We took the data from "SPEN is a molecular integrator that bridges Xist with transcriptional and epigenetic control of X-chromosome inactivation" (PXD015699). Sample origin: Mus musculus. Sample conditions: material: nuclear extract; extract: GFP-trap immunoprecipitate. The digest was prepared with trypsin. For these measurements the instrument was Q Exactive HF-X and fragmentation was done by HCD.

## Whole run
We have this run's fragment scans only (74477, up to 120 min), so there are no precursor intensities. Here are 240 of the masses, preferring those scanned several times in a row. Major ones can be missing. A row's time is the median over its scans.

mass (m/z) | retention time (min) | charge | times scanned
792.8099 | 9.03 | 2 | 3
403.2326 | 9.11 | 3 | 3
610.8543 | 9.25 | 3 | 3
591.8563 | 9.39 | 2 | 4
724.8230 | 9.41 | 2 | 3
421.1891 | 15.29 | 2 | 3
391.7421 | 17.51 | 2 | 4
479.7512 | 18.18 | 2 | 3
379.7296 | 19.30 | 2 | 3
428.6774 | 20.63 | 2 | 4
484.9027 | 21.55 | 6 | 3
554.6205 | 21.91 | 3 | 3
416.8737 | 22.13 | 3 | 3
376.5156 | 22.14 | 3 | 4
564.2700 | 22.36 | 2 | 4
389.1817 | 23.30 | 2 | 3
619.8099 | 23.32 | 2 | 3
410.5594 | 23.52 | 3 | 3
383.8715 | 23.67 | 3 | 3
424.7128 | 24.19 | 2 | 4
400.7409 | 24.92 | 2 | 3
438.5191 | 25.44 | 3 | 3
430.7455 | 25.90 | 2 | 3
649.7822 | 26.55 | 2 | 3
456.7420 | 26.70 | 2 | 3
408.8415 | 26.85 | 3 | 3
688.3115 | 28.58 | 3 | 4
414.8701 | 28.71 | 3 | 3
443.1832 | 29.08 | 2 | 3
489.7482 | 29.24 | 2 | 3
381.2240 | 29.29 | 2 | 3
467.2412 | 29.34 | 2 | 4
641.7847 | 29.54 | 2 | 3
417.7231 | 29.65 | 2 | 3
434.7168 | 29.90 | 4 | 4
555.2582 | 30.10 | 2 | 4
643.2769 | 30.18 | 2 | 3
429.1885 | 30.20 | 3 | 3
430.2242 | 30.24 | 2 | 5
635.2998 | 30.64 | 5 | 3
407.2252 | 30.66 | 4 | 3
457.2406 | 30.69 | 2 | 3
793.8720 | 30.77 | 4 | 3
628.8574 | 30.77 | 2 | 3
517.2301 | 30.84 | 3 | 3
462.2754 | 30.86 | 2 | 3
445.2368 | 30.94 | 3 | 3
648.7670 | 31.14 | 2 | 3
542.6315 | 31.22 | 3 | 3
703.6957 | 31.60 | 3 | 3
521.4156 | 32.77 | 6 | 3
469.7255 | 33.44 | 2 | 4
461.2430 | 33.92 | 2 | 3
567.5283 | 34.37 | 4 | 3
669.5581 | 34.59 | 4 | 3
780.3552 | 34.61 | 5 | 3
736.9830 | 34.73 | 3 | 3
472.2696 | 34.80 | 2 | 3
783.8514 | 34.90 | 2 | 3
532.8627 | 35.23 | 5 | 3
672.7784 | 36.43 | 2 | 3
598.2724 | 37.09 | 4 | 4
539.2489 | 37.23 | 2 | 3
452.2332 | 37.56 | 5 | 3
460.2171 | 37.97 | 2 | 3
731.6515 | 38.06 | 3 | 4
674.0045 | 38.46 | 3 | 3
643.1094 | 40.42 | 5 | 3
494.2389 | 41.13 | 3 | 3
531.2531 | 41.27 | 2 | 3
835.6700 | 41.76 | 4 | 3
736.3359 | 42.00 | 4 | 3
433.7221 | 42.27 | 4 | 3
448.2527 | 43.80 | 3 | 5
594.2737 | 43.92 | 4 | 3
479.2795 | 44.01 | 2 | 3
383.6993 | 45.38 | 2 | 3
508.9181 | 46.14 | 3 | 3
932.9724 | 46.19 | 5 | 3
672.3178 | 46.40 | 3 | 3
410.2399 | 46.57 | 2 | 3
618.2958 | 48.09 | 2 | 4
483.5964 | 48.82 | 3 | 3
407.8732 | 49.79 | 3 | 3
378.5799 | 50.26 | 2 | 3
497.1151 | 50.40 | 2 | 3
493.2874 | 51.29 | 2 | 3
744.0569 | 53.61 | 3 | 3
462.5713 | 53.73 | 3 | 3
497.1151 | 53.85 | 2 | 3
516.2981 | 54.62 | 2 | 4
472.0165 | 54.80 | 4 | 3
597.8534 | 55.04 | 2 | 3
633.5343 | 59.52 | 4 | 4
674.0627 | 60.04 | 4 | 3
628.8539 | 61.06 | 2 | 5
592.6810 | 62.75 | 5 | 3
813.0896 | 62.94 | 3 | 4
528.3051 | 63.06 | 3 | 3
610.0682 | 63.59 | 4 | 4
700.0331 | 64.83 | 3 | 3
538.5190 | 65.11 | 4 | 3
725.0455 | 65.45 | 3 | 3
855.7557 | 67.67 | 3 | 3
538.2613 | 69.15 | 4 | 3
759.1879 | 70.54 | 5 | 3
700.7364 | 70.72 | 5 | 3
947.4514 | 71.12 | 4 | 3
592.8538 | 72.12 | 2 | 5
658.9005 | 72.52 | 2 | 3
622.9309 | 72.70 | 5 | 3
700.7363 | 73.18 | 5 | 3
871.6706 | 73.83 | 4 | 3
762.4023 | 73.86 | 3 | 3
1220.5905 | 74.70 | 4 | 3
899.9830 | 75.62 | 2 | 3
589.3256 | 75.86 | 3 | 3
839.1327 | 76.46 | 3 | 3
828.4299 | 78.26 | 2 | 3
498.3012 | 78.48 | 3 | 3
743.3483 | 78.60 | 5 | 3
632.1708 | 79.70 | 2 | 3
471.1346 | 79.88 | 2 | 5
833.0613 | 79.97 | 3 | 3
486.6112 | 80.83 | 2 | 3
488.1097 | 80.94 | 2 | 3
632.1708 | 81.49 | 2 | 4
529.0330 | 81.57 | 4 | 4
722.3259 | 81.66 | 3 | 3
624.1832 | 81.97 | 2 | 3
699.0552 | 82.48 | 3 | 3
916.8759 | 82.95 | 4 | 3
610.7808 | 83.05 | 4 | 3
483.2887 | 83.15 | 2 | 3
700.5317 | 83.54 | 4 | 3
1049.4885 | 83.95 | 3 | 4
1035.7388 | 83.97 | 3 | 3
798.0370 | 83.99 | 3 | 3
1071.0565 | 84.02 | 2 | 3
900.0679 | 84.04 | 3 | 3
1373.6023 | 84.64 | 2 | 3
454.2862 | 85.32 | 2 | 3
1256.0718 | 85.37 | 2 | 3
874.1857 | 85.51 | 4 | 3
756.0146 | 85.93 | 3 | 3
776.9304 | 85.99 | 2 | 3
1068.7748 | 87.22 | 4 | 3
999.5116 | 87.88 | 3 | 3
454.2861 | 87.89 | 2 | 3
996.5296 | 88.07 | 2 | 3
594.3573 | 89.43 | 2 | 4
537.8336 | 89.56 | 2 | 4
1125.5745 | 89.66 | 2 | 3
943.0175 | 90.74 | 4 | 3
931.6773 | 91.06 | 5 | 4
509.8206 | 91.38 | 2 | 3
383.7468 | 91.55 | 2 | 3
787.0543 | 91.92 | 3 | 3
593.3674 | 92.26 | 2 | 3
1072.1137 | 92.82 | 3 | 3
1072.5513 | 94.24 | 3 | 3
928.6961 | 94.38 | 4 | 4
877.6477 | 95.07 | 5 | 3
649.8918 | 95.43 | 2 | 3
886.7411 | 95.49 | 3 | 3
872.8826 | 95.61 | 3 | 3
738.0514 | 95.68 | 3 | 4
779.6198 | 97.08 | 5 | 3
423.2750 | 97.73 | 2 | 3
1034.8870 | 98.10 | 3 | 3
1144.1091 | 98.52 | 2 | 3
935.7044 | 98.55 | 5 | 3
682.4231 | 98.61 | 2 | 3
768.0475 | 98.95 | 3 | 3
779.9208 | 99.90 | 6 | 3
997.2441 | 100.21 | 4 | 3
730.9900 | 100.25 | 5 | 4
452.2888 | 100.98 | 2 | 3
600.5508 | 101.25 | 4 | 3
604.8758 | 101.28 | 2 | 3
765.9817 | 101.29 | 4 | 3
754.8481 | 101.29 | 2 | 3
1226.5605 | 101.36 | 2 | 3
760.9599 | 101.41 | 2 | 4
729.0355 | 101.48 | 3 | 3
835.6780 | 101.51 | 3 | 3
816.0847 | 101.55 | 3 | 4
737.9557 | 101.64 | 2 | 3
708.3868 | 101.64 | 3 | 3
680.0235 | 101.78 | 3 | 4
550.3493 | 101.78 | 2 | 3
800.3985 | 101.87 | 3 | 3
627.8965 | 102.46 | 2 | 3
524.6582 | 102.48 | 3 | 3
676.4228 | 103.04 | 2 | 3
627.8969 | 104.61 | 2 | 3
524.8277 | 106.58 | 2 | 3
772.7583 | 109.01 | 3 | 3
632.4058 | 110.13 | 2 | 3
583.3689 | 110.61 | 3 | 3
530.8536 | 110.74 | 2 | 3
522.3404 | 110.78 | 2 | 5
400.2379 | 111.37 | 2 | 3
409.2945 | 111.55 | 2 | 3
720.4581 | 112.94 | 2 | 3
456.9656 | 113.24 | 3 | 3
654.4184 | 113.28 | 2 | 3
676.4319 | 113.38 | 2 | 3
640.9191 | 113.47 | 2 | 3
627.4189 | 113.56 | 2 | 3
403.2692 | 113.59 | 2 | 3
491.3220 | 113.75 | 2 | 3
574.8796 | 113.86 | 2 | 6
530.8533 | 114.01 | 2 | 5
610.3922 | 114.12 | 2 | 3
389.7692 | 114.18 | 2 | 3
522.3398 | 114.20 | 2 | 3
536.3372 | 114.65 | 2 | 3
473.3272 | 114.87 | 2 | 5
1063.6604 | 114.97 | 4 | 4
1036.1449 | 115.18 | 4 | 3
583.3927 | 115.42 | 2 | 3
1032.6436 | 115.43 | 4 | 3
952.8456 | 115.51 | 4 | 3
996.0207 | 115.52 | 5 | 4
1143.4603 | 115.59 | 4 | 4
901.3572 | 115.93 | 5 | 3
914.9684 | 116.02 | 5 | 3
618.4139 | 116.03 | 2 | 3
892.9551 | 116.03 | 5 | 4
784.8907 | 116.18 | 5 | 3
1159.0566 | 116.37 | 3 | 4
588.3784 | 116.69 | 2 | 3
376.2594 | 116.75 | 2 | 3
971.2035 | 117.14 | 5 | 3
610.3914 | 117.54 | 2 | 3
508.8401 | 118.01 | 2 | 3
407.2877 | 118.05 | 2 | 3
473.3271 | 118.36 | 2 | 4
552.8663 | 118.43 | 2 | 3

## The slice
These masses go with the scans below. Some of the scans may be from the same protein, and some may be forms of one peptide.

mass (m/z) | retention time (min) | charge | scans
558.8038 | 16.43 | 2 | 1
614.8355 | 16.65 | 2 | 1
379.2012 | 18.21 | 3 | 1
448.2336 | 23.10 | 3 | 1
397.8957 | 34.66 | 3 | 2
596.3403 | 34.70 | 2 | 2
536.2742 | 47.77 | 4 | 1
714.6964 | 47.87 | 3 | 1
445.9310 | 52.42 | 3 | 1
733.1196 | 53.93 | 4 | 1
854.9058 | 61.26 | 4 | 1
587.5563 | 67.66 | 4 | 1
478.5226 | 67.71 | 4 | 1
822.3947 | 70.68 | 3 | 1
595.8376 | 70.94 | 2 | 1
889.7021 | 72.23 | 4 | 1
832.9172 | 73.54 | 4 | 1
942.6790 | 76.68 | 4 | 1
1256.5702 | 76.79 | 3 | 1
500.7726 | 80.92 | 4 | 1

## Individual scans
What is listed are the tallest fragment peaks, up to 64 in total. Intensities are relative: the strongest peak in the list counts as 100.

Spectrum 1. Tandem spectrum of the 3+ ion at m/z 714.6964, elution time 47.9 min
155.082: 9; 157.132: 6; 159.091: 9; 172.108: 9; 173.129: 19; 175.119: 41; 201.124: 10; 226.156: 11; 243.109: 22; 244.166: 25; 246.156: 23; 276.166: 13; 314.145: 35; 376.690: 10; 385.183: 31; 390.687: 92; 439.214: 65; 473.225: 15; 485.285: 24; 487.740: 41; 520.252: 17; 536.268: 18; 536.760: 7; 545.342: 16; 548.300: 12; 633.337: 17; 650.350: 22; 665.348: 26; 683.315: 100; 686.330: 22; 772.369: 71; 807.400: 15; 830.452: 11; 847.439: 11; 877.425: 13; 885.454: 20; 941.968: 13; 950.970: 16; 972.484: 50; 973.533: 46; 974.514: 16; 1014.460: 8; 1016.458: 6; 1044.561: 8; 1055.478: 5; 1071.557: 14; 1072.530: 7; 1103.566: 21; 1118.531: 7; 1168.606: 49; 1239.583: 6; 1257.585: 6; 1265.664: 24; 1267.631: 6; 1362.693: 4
Assigned peaks:
ion	m/z
b5	683.315
b6(2+)	390.687
y8	772.369
b7(2+)	439.214
y10	972.484
y12	1168.606
b8(2+)	487.740
y1	175.119
y13	1265.664
y2	246.156
y9	885.454
internal SL-CO	173.129
b9(2+)	536.268
y13(2+)	633.337
b4	520.252
y11	1071.557
b7	877.425
internal SL	201.124
Best match: SRFEYPPPPVSLGSSSHAAR
Probability: 99%
Protein: Probable E3 ubiquitin-protein ligase IRF2BPL (Irf2bpl, Q8K3X4)

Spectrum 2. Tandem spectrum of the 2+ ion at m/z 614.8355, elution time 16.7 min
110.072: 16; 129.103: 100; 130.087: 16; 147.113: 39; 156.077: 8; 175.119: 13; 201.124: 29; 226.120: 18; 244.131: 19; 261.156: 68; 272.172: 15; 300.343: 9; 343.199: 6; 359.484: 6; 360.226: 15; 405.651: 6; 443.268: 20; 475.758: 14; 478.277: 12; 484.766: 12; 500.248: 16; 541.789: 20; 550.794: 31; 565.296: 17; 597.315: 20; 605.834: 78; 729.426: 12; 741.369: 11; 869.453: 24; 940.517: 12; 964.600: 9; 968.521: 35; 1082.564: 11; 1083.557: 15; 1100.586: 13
Assigned peaks:
ion	m/z
y1-H2O	129.103
parent-H2O(2+)	605.834
y2	261.156
y1	147.113
b9	968.521
a2	201.124
b8	869.453
y8(2+)	443.268
b10(2+)	541.789
y2-NH3	244.131
b4	500.248
y1-NH3	130.087
y3	360.226
b9-H2O(2+)	475.758
y7	729.426
b9(2+)	484.766
b10	1082.564
y3-NH3	343.199
Best match: EVDRPGSKVNK
Probability: 99%
Protein: Large ribosomal subunit protein uL3 (Rpl3, P27659)

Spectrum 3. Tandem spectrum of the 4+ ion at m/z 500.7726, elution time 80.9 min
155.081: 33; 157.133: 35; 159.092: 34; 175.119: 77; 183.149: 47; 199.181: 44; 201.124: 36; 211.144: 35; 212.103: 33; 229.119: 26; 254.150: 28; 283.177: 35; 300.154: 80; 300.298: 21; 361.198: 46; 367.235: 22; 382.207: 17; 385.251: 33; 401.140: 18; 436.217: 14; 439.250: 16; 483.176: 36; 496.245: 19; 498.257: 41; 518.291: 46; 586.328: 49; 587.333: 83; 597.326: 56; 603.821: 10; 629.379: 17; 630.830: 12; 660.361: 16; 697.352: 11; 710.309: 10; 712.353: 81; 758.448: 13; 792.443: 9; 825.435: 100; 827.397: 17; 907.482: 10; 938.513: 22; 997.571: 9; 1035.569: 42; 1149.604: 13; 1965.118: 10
Assigned peaks:
ion	m/z
y6	825.435
y5	712.353
b3	300.154
y1	175.119
y4	597.326
internal PL-CO	183.149
y2	361.198
y8(2+)	518.291
y8	1035.569
y3	498.257
internal DL-CO	201.124
internal PL	211.144
imm W	159.092
internal GP	155.081
internal NP	212.103
internal PGV	254.150
internal DL	229.119
y7	938.513
internal PGVQ	382.207
y10-NH3(2+)	630.830
Best match: ADLIGPGVQNPLLDVHWR
Probability: 99%
Protein: Chromosome transmission fidelity protein 18 homolog (Chtf18, Q8BIW9)

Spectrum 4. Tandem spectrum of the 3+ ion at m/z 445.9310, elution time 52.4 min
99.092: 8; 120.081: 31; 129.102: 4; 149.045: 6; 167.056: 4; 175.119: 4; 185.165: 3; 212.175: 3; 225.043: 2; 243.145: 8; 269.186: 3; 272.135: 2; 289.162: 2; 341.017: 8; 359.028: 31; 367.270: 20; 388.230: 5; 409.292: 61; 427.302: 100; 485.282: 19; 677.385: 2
Assigned peaks:
ion	m/z
imm F	120.081
y4	485.282
y4(2+)	243.145
y3	388.230
y1	175.119
y2	289.162
y2-NH3	272.135
Best match: KVLFYISPVNR
Probability: 90%
Protein: Late secretory pathway protein AVL9 homolog (Avl9, Q80U56)

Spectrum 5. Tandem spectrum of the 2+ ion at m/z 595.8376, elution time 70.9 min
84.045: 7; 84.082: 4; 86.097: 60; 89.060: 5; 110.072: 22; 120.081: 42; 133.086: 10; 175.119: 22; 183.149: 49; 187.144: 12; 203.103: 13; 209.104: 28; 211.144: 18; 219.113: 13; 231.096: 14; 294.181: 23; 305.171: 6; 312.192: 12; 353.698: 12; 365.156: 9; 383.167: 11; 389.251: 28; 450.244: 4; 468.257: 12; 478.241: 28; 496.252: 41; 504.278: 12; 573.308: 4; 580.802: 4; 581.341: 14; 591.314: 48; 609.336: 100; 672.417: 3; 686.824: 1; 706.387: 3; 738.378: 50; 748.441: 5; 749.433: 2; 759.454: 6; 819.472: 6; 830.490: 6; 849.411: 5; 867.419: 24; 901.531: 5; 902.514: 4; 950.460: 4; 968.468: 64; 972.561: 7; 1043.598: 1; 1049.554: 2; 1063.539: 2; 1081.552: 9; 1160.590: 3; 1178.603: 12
Assigned peaks:
ion	m/z
imm L/I	86.097
imm F	120.081
y1	175.119
b2	219.113
y9	972.561
y7	830.490
y6	759.454
y8	901.531
y5	672.417
y10	1043.598
Best match: FAAAASWLVVR
Probability: 99%
Protein: TERF1-interacting nuclear factor 2 (Tinf2, Q9QXG9)

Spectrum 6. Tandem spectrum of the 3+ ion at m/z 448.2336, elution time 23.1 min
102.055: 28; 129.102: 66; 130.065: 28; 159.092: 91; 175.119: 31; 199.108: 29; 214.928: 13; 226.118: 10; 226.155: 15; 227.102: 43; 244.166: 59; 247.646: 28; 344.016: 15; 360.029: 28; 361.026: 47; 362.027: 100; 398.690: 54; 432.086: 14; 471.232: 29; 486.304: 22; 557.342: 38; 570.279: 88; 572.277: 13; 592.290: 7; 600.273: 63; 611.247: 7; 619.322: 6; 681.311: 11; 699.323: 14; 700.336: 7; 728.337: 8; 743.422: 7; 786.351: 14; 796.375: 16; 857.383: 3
Assigned peaks:
ion	m/z
imm W	159.092
y1-H2O	129.102
b5	600.273
y2	244.166
y5	557.342
b4	471.232
imm E	102.055
y4	486.304
y2-H2O	226.155
b6	786.351
a5	572.277
y6	743.422
b7	857.383
Best match: NRAEEWANKPK
Probability: 99%
Protein: Probable E3 ubiquitin-protein ligase IRF2BPL (Irf2bpl, Q8K3X4)

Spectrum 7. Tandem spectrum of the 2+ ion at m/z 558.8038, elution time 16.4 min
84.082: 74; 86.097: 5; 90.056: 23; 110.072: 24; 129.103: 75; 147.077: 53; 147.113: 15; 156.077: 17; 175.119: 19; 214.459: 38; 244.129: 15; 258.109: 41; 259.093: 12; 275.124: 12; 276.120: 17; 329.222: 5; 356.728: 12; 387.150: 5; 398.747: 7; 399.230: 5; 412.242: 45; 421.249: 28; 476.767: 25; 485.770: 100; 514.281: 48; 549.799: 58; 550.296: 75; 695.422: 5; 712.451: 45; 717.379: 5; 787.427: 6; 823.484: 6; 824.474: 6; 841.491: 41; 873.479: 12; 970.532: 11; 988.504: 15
Assigned peaks:
ion	m/z
b8(2+)	485.770
parent-NH3(2+)	550.296
imm K-NH3	84.082
parent-H2O(2+)	549.799
y2	147.077
b9(2+)	514.281
b6	712.451
b7-H2O(2+)	412.242
y3-H2O	258.109
b7	841.491
b7(2+)	421.249
b8-H2O(2+)	476.767
y1	90.056
y3	276.120
b2	244.129
y9	988.504
b6(2+)	356.728
internal EE	259.093
y8	873.479
b8	970.532
b7-H2O	823.484
y4-H2O	387.150
b6-NH3	695.422
y7	717.379
imm L/I	86.097
Best match: KDRIAKEEGA
Probability: 99%
Protein: Large ribosomal subunit protein uL3 (Rpl3, P27659)

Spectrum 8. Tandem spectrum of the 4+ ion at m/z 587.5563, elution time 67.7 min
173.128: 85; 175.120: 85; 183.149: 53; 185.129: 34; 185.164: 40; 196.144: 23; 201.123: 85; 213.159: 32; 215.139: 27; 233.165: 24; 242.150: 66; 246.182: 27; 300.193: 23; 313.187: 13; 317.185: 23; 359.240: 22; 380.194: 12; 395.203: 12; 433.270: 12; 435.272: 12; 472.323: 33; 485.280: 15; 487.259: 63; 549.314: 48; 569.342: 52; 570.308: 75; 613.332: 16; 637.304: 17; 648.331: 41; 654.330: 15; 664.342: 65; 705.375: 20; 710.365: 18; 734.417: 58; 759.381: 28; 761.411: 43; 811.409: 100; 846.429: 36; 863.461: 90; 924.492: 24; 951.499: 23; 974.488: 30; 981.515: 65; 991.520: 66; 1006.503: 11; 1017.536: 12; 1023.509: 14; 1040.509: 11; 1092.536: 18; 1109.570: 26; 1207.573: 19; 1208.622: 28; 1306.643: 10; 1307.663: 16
Assigned peaks:
ion	m/z
y6	811.409
a2	173.128
y1	175.120
b2	201.123
y8	981.515
y5	664.342
y4	549.314
y9	1109.570
y7	924.492
y9-NH3	1092.536
y18(2+)	1023.509
internal HEK	395.203
y3	435.272
b10	1040.509
Best match: VTTSAGEHEKVVQGLFDNFLR
Probability: 99%
Protein: Chromosome transmission fidelity protein 18 homolog (Chtf18, Q8BIW9)

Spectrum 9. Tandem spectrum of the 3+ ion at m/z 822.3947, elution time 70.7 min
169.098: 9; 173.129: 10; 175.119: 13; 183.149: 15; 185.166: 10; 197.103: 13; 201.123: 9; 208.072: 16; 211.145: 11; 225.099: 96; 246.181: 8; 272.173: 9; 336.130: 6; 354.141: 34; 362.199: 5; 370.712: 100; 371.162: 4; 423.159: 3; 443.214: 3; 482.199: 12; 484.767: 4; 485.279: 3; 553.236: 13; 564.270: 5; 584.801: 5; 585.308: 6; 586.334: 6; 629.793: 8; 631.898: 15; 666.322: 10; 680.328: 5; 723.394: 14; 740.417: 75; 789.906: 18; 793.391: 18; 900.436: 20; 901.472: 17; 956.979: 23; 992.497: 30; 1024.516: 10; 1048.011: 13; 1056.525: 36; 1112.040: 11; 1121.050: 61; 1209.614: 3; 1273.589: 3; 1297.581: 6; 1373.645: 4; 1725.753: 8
Assigned peaks:
ion	m/z
y6(2+)	370.712
b2	225.099
y6	740.417
y19(2+)	1121.050
y18(2+)	1056.525
b3	354.141
y17(2+)	992.497
y16(2+)	956.979
y15(2+)	900.436
y20(3+)	793.391
y6-NH3	723.394
y18-NH3(2+)	1048.011
a2	197.103
b5	553.236
y1	175.119
b4	482.199
y19-H2O(2+)	1112.040
b6	666.322
y2	272.173
b15	1725.753
b3-H2O	336.130
y10(2+)+i	585.308
b11	1297.581
y10(2+)	584.801
y6-NH3(2+)	362.199
y8(2+)	484.767
internal ALEE	443.214
Best match: SHEQALEEMLEAELDPSQRPR
Probability: 99%
Protein: Chromosome transmission fidelity protein 18 homolog (Chtf18, Q8BIW9)

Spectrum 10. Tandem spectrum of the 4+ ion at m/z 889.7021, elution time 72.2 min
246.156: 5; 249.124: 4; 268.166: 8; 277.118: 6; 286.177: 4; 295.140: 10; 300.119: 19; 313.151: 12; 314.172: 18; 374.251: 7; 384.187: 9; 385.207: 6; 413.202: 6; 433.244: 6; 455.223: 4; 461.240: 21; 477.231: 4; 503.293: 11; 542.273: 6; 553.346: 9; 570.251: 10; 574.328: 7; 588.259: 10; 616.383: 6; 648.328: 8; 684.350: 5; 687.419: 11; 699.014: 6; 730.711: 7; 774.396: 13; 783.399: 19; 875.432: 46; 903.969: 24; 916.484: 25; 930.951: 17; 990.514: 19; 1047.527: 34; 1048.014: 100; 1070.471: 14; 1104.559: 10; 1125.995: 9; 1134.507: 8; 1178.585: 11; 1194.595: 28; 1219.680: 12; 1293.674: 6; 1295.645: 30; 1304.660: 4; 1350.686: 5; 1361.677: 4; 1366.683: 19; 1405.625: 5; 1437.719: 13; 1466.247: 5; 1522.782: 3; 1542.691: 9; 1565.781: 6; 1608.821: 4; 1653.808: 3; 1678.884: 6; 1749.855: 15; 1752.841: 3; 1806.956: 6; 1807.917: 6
Assigned peaks:
ion	m/z
y16(2+)	875.432
y9	1047.527
y11	1295.645
y10	1194.595
y8	916.484
b17(2+)	903.969
y12	1366.683
b15(2+)	783.399
internal AIE	314.172
y17-NH3(2+)	930.951
y16	1749.855
y13	1437.719
b15-H2O(2+)	774.396
internal SQP	313.151
y6	687.419
y4	503.293
b6-H2O	570.251
internal SQP-H2O	295.140
b6	588.259
internal PSQA	384.187
internal PIG	268.166
y11(2+)	648.328
y3	374.251
b10(2+)	542.273
b17	1806.956
b12	1293.674
b16	1678.884
y5	616.383
b15	1565.781
b13	1350.686
y2	246.156
internal PSQAA	455.223
internal TF	249.124
Best match: TPSSSQPERLPIGNTIQPSQAATFMNDAIEKAR
Probability: 99%
Protein: U4/U6 small nuclear ribonucleoprotein Prp3 (Prpf3, Q922U1)

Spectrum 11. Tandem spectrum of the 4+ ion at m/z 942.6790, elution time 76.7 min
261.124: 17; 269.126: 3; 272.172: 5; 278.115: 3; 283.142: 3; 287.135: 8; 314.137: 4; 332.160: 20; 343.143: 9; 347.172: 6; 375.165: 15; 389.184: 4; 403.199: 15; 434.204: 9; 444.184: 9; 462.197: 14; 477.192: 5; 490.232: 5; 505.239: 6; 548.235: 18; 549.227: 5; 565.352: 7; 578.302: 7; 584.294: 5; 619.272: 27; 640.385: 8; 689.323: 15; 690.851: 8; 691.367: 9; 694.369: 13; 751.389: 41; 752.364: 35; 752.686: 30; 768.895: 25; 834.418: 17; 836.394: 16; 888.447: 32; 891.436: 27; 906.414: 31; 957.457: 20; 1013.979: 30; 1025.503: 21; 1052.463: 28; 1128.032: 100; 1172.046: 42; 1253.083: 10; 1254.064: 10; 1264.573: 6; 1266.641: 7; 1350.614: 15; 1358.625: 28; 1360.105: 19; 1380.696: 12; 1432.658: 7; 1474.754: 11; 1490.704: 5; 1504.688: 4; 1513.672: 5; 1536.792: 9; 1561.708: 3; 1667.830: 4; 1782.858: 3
Assigned peaks:
ion	m/z
y21(2+)	1128.032
y7	751.389
y21(3+)	752.364
y8	888.447
y19(2+)	1013.979
y25(2+)	1358.625
b10	1052.463
b6	619.272
y17(2+)	891.436
y15(2+)	768.895
y9	1025.503
internal PYA	332.160
b5	548.235
y16(2+)	834.418
internal PY	261.124
internal PYAA	403.199
internal PNY	375.165
internal PNYS	462.197
y6	694.369
y13	1380.696
y23(2+)	1253.083
internal PMN	343.143
y15	1536.792
internal SAQF	434.204
y13(2+)	690.851
internal SAQ	287.135
y12	1266.641
internal AQF	347.172
b4	477.192
internal PYAAS	490.232
y11(2+)	584.294
b14	1513.672
b3	314.137
y16	1667.830
internal GPGA	283.142
internal NY	278.115
internal SAQ-H2O	269.126
Best match: TDPYAASAQFPNYSPMNMNMGVNVAAHHGPGAFFR
Probability: 99%
Protein: Zinc finger protein ZIC 3 (Zic3, Q62521)

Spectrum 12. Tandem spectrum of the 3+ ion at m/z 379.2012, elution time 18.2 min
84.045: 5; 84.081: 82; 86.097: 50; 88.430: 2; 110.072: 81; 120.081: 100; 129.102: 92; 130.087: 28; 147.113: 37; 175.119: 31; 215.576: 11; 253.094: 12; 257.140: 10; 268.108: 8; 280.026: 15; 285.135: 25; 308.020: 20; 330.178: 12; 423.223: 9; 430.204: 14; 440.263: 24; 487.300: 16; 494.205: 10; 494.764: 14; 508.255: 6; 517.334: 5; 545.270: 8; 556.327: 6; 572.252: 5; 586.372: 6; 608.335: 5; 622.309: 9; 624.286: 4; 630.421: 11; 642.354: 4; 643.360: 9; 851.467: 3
Assigned peaks:
ion	m/z
imm F	120.081
y1-H2O	129.102
imm K-NH3	84.081
imm H	110.072
y1	147.113
y1-NH3	130.087
b2	285.135
y8(2+)	494.764
y8(3+)	330.178
a2	257.140
y3	423.223
imm E-H2O	84.045
y5	608.335
y7	851.467
Best match: FHDKGKFEK
Probability: 99%
Protein: U4/U6 small nuclear ribonucleoprotein Prp3 (Prpf3, Q922U1)

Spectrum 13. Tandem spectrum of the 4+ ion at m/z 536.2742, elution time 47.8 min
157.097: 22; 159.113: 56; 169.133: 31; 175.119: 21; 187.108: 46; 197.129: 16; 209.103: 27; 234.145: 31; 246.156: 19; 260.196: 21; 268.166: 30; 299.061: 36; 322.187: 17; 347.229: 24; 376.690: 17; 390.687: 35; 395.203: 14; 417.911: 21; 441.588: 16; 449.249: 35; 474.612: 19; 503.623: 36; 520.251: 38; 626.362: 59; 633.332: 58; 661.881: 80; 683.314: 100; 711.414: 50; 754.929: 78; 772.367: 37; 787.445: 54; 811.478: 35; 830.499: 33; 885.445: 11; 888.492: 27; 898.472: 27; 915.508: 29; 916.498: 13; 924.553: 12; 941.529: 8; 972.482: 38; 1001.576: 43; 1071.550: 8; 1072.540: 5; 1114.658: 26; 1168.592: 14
The same neutral mass as scan 1, at another charge and at about the same time. The peaks in common include that scan's b6(2+), y1, y2, y8, y9, y10, y11 and y13(2+).
Assigned peaks:
ion	m/z
b5	683.314
y13(2+)	633.332
y10	972.482
b4	520.251
y8	772.367
b6(2+)	390.687
y1	175.119
y2	246.156
y9	885.445
y11	1071.550
Best match: SRFEYPPPPVSLGSSSHAAR
Probability: 99%
Protein: Probable E3 ubiquitin-protein ligase IRF2BPL (Irf2bpl, Q8K3X4)
Probable co-eluting peptide: VSVAHLLAARQDLSK (3+), giving b2 187.108, y2 234.145, y3 347.229, y8 888.492, y9 1001.576, y10 1114.658

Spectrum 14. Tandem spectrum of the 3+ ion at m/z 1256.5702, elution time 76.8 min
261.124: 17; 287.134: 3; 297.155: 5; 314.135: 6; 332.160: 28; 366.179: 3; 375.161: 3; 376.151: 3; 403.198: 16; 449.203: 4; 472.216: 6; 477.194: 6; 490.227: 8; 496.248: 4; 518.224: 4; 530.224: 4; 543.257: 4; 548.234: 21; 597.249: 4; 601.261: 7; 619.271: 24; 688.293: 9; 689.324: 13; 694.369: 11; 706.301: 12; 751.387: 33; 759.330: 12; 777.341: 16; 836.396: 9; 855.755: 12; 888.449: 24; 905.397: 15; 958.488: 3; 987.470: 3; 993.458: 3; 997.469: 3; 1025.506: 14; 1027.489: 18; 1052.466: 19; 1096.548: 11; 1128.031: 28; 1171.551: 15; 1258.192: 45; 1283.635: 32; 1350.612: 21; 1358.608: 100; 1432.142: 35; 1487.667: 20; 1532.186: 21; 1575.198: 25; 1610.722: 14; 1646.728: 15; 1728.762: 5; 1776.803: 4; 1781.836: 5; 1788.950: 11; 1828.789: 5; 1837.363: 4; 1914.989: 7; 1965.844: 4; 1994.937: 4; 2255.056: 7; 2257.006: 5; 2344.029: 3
The same neutral mass as scan 11, in a different charge state and at about the same time. Shared peaks include scan 11's b6, b10, y6, y7, y8, y9, y21(2+) and y25(2+).
Assigned peaks:
ion	m/z
y25(2+)	1358.608
y26(2+)	1432.142
y7	751.387
y21(2+)	1128.031
internal PYA	332.160
y29(2+)	1575.198
y8	888.449
b6	619.271
b5	548.234
y27-NH3(2+)	1487.667
b10	1052.466
internal PY	261.124
b8	777.341
internal PYAA	403.198
y22(2+)	1171.551
b9	905.397
b15	1610.722
y9	1025.506
b7	706.301
b8-H2O	759.330
y10	1096.548
y6	694.369
b7-H2O	688.293
internal PYAAS	490.227
b6-H2O	601.261
y21	2255.056
b3	314.135
b4	477.194
y17	1781.836
b5-H2O	530.224
a4	449.203
internal SAQ	287.134
internal DPY	376.151
internal AFF	366.179
Best match: TDPYAASAQFPNYSPMNMNMGVNVAAHHGPGAFFR
Probability: 99%
Protein: Zinc finger protein ZIC 3 (Zic3, Q62521)

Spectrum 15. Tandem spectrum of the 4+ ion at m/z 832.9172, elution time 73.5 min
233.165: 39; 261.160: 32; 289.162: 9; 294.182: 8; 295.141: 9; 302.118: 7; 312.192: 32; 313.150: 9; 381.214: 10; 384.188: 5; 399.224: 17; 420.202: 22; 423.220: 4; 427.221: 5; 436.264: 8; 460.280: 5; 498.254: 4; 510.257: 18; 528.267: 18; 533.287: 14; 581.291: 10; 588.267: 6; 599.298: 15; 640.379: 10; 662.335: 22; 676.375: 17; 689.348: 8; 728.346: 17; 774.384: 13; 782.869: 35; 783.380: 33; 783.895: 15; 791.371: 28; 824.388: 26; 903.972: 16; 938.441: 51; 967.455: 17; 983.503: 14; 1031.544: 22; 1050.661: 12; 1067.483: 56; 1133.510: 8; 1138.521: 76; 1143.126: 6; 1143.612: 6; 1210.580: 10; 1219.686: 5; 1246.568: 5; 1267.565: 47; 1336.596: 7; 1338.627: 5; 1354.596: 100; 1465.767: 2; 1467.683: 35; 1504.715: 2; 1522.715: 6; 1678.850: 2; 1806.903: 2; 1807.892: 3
Against scan 10, this peptide measures about 227.14 Da lighter. Recurring here: scan 10's b6, b16 and b17(2+). Shifted by that mass: that scan's y6 to 460.280 (y4 here), y8 to 689.348 (y6 here), y10 to 967.455 (y8 here), y13 to 1210.580 (y11 here), y16 to 1522.715 (y14 here).
Assigned peaks:
ion	m/z
y8	967.455
b17(2+)	903.972
b15-H2O(2+)	774.384
y11	1210.580
y6	689.348
y14	1522.715
b6	588.267
y12	1338.627
y4	460.280
b17+i	1807.892
y14-H2O	1504.715
b16	1678.850
b17	1806.903
Best match: TPSSSQPERLPIGNTIQPSQAATFMNDAIEK
Probability: 90%
Protein: U4/U6 small nuclear ribonucleoprotein Prp3 (Prpf3, Q922U1)

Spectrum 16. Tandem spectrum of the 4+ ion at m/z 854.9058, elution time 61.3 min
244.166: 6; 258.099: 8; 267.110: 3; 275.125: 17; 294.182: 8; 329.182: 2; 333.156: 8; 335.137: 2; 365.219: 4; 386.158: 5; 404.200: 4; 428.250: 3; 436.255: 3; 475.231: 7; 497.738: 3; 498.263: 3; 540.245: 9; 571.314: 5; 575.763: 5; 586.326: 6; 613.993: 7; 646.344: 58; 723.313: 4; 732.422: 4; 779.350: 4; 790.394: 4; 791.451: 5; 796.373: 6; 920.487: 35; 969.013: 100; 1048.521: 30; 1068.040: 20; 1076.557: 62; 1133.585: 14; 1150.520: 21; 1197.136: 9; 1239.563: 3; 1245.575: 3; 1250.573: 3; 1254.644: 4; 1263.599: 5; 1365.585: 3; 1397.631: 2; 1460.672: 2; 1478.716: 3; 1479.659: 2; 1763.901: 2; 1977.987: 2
Assigned peaks:
ion	m/z
b2	275.125
y2	294.182
y9	791.451
b3-H2O	386.158
y13(2+)	571.314
b14(2+)	779.350
y3	365.219
y4	436.255
Best match: HHEMPNREPAGMGLNPFGDSTHAAAAAAAAAAFK
Probability: 60%
Protein: Zinc finger protein ZIC 3 (Zic3, Q62521), if the peptide is right
Probable co-eluting peptide: FGQAATM(ox)EGIGAIGGTPPAFNRPAPGAEFAPNKR (4+), giving b3 333.156, b5 475.231, b7 723.313, b12 1150.520, b13 1263.599

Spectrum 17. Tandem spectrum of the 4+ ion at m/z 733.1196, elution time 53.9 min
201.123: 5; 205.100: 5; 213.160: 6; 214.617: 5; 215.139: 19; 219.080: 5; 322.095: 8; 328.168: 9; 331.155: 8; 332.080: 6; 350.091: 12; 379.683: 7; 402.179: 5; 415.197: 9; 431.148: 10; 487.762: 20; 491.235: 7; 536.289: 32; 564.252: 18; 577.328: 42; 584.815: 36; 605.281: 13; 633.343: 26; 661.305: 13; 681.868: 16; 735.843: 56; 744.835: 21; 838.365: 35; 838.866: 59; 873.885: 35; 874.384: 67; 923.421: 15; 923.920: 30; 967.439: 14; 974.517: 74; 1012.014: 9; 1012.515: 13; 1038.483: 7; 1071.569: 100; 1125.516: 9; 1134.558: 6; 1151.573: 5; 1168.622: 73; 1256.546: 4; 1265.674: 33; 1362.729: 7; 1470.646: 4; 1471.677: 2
Assigned peaks:
ion	m/z
y10	1071.569
y9	974.517
y11	1168.622
b17(2+)	735.843
y11(2+)	584.815
y12	1265.674
y10(2+)	536.289
y12(2+)	633.343
y9(2+)	487.762
b2	215.139
y13(2+)	681.868
y21(2+)+i	1012.515
y21(2+)	1012.014
b3-H2O	328.168
b4-H2O	415.197
y13	1362.729
internal MS	219.080
Best match: LTMSAGGFAAPGHSAGGPPPPPPPLGPHSNR
Probability: 90%
Protein: Probable E3 ubiquitin-protein ligase IRF2BPL (Irf2bpl, Q8K3X4)

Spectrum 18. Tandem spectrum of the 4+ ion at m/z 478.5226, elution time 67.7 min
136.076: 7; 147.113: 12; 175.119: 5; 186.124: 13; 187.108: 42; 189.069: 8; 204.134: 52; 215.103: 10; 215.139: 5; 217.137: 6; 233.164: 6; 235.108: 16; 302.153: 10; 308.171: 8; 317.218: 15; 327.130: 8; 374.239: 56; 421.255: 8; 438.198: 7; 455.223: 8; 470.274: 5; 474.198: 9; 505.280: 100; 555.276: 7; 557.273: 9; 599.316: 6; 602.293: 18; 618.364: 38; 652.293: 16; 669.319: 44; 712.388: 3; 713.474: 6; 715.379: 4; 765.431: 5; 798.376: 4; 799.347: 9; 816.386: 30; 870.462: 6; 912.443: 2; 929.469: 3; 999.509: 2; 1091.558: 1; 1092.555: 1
Assigned peaks:
ion	m/z
y1	147.113
b3	308.171
b4	421.255
y5	599.316
y8	870.462
y4	470.274
y7-H2O	765.431
y6	712.388
y9	999.509
Best match: GLHLPPALLESALEVHSK
Probability: 90%
Protein: Putative GTP-binding protein 6 (Gtpbp6, Q3U6U5)
Probable co-eluting peptide: DVKPDNFLMGLGK (3+), giving y2 204.134, b2 215.103, y3 317.218, y4 374.239, y5 505.280, b5 555.276, y6 618.364, b6 669.319, b7 816.386, b8 929.469, y10 1091.558

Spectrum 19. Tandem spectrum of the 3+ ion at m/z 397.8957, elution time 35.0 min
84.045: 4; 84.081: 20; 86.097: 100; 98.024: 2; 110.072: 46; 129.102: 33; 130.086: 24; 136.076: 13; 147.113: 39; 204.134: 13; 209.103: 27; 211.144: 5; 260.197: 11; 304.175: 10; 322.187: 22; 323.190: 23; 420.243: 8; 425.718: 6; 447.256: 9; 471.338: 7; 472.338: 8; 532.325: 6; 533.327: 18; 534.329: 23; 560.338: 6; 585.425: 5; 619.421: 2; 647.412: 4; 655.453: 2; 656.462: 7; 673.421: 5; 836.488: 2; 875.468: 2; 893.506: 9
Assigned peaks:
ion	m/z
imm L/I	86.097
y1	147.113
y1-H2O	129.102
y1-NH3	130.086
imm K-NH3	84.081
imm Y	136.076
y2	204.134
y8	893.506
y4	447.256
y5	560.338
y6	673.421
imm Q-NH3	84.045
y7	836.488
Best match: IGQGYLIKDGK
Probability: 99%
Protein: Large ribosomal subunit protein uL3 (Rpl3, P27659)

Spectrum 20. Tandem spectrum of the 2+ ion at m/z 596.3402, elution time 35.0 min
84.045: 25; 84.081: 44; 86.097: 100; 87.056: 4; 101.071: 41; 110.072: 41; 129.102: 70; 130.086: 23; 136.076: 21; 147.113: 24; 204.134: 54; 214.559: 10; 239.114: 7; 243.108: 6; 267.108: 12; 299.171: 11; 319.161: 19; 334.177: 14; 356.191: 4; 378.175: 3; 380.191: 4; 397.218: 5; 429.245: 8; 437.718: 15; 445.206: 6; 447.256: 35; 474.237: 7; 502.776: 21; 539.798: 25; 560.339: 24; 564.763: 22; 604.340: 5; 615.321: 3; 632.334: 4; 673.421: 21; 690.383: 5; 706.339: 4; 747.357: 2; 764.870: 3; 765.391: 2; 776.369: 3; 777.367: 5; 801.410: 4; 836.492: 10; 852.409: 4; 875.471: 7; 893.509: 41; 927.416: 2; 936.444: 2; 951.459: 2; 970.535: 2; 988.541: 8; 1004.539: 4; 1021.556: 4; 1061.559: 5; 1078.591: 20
Same neutral mass as scan 19, in a different charge state and at about the same time. Recurring here: that scan's y1, y2, y4, y5, y6, y7 and y8.
Assigned peaks:
ion	m/z
imm L/I	86.097
y1-H2O	129.102
y2	204.134
imm K-NH3	84.081
y8	893.509
imm Q	101.071
y4	447.256
imm Q-NH3	84.045
y10(2+)	539.798
y1	147.113
y5	560.339
y1-NH3	130.086
y9-NH3(2+)	502.776
y6	673.421
imm Y	136.076
y10	1078.591
y3	319.161
internal GYL	334.177
b3	299.171
y7	836.492
y4-H2O	429.245
b9	988.541
internal GQG	243.108
y10-NH3	1061.559
a6	604.340
b6	632.334
y9	1021.556
b4	356.191
y9-NH3	1004.539
b9-H2O	970.535
Best match: IGQGYLIKDGK
Probability: 99%
Protein: Large ribosomal subunit protein uL3 (Rpl3, P27659)

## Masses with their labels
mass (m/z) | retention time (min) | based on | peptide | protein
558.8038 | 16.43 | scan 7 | KDRIAKEEGA | Rpl3
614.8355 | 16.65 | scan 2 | EVDRPGSKVNK | Rpl3
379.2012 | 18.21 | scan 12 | FHDKGKFEK | Prpf3
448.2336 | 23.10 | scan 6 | NRAEEWANKPK | Irf2bpl
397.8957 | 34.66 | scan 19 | IGQGYLIKDGK | Rpl3
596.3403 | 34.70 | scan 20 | IGQGYLIKDGK | Rpl3
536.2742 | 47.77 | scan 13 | SRFEYPPPPVSLGSSSHAAR | Irf2bpl
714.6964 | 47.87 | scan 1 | SRFEYPPPPVSLGSSSHAAR | Irf2bpl
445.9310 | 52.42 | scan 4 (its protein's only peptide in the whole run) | KVLFYISPVNR | Avl9 (rests on one peptide)
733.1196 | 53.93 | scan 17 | LTMSAGGFAAPGHSAGGPPPPPPPLGPHSNR | Irf2bpl
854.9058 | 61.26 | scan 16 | HHEMPNREPAGMGLNPFGDSTHAAAAAAAAAAFK (uncertain) | Zic3, if the peptide is right
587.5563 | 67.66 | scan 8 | VTTSAGEHEKVVQGLFDNFLR | Chtf18
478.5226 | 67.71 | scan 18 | GLHLPPALLESALEVHSK | Gtpbp6
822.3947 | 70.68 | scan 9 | SHEQALEEMLEAELDPSQRPR | Chtf18
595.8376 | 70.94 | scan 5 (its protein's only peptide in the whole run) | FAAAASWLVVR | Tinf2 (rests on one peptide)
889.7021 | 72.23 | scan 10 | TPSSSQPERLPIGNTIQPSQAATFMNDAIEKAR | Prpf3
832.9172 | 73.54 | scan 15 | TPSSSQPERLPIGNTIQPSQAATFMNDAIEK | Prpf3
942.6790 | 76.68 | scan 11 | TDPYAASAQFPNYSPMNMNMGVNVAAHHGPGAFFR | Zic3
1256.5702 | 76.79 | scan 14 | TDPYAASAQFPNYSPMNMNMGVNVAAHHGPGAFFR | Zic3
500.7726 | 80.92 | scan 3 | ADLIGPGVQNPLLDVHWR | Chtf18

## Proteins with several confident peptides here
- Scans 1, 6, 13 and 17: 3 peptides of Probable E3 ubiquitin-protein ligase IRF2BPL (Irf2bpl, Q8K3X4). These scans cover residues 149-168, 342-352 and 558-588 of its 775 residues.
- Scans 2, 7, 19 and 20: 3 peptides of Large ribosomal subunit protein uL3 (Rpl3, P27659). These scans cover residues 59-69, 287-297 and 394-403 of its 403 residues.
- Scans 3, 8 and 9: 3 peptides of Chromosome transmission fidelity protein 18 homolog (Chtf18, Q8BIW9). These scans cover residues 190-207, 341-361 and 632-652 of its 969 residues.
- Scans 10, 12 and 15: 3 peptides of U4/U6 small nuclear ribonucleoprotein Prp3 (Prpf3, Q922U1). These scans cover residues 172-204 and 329-337 of its 683 residues.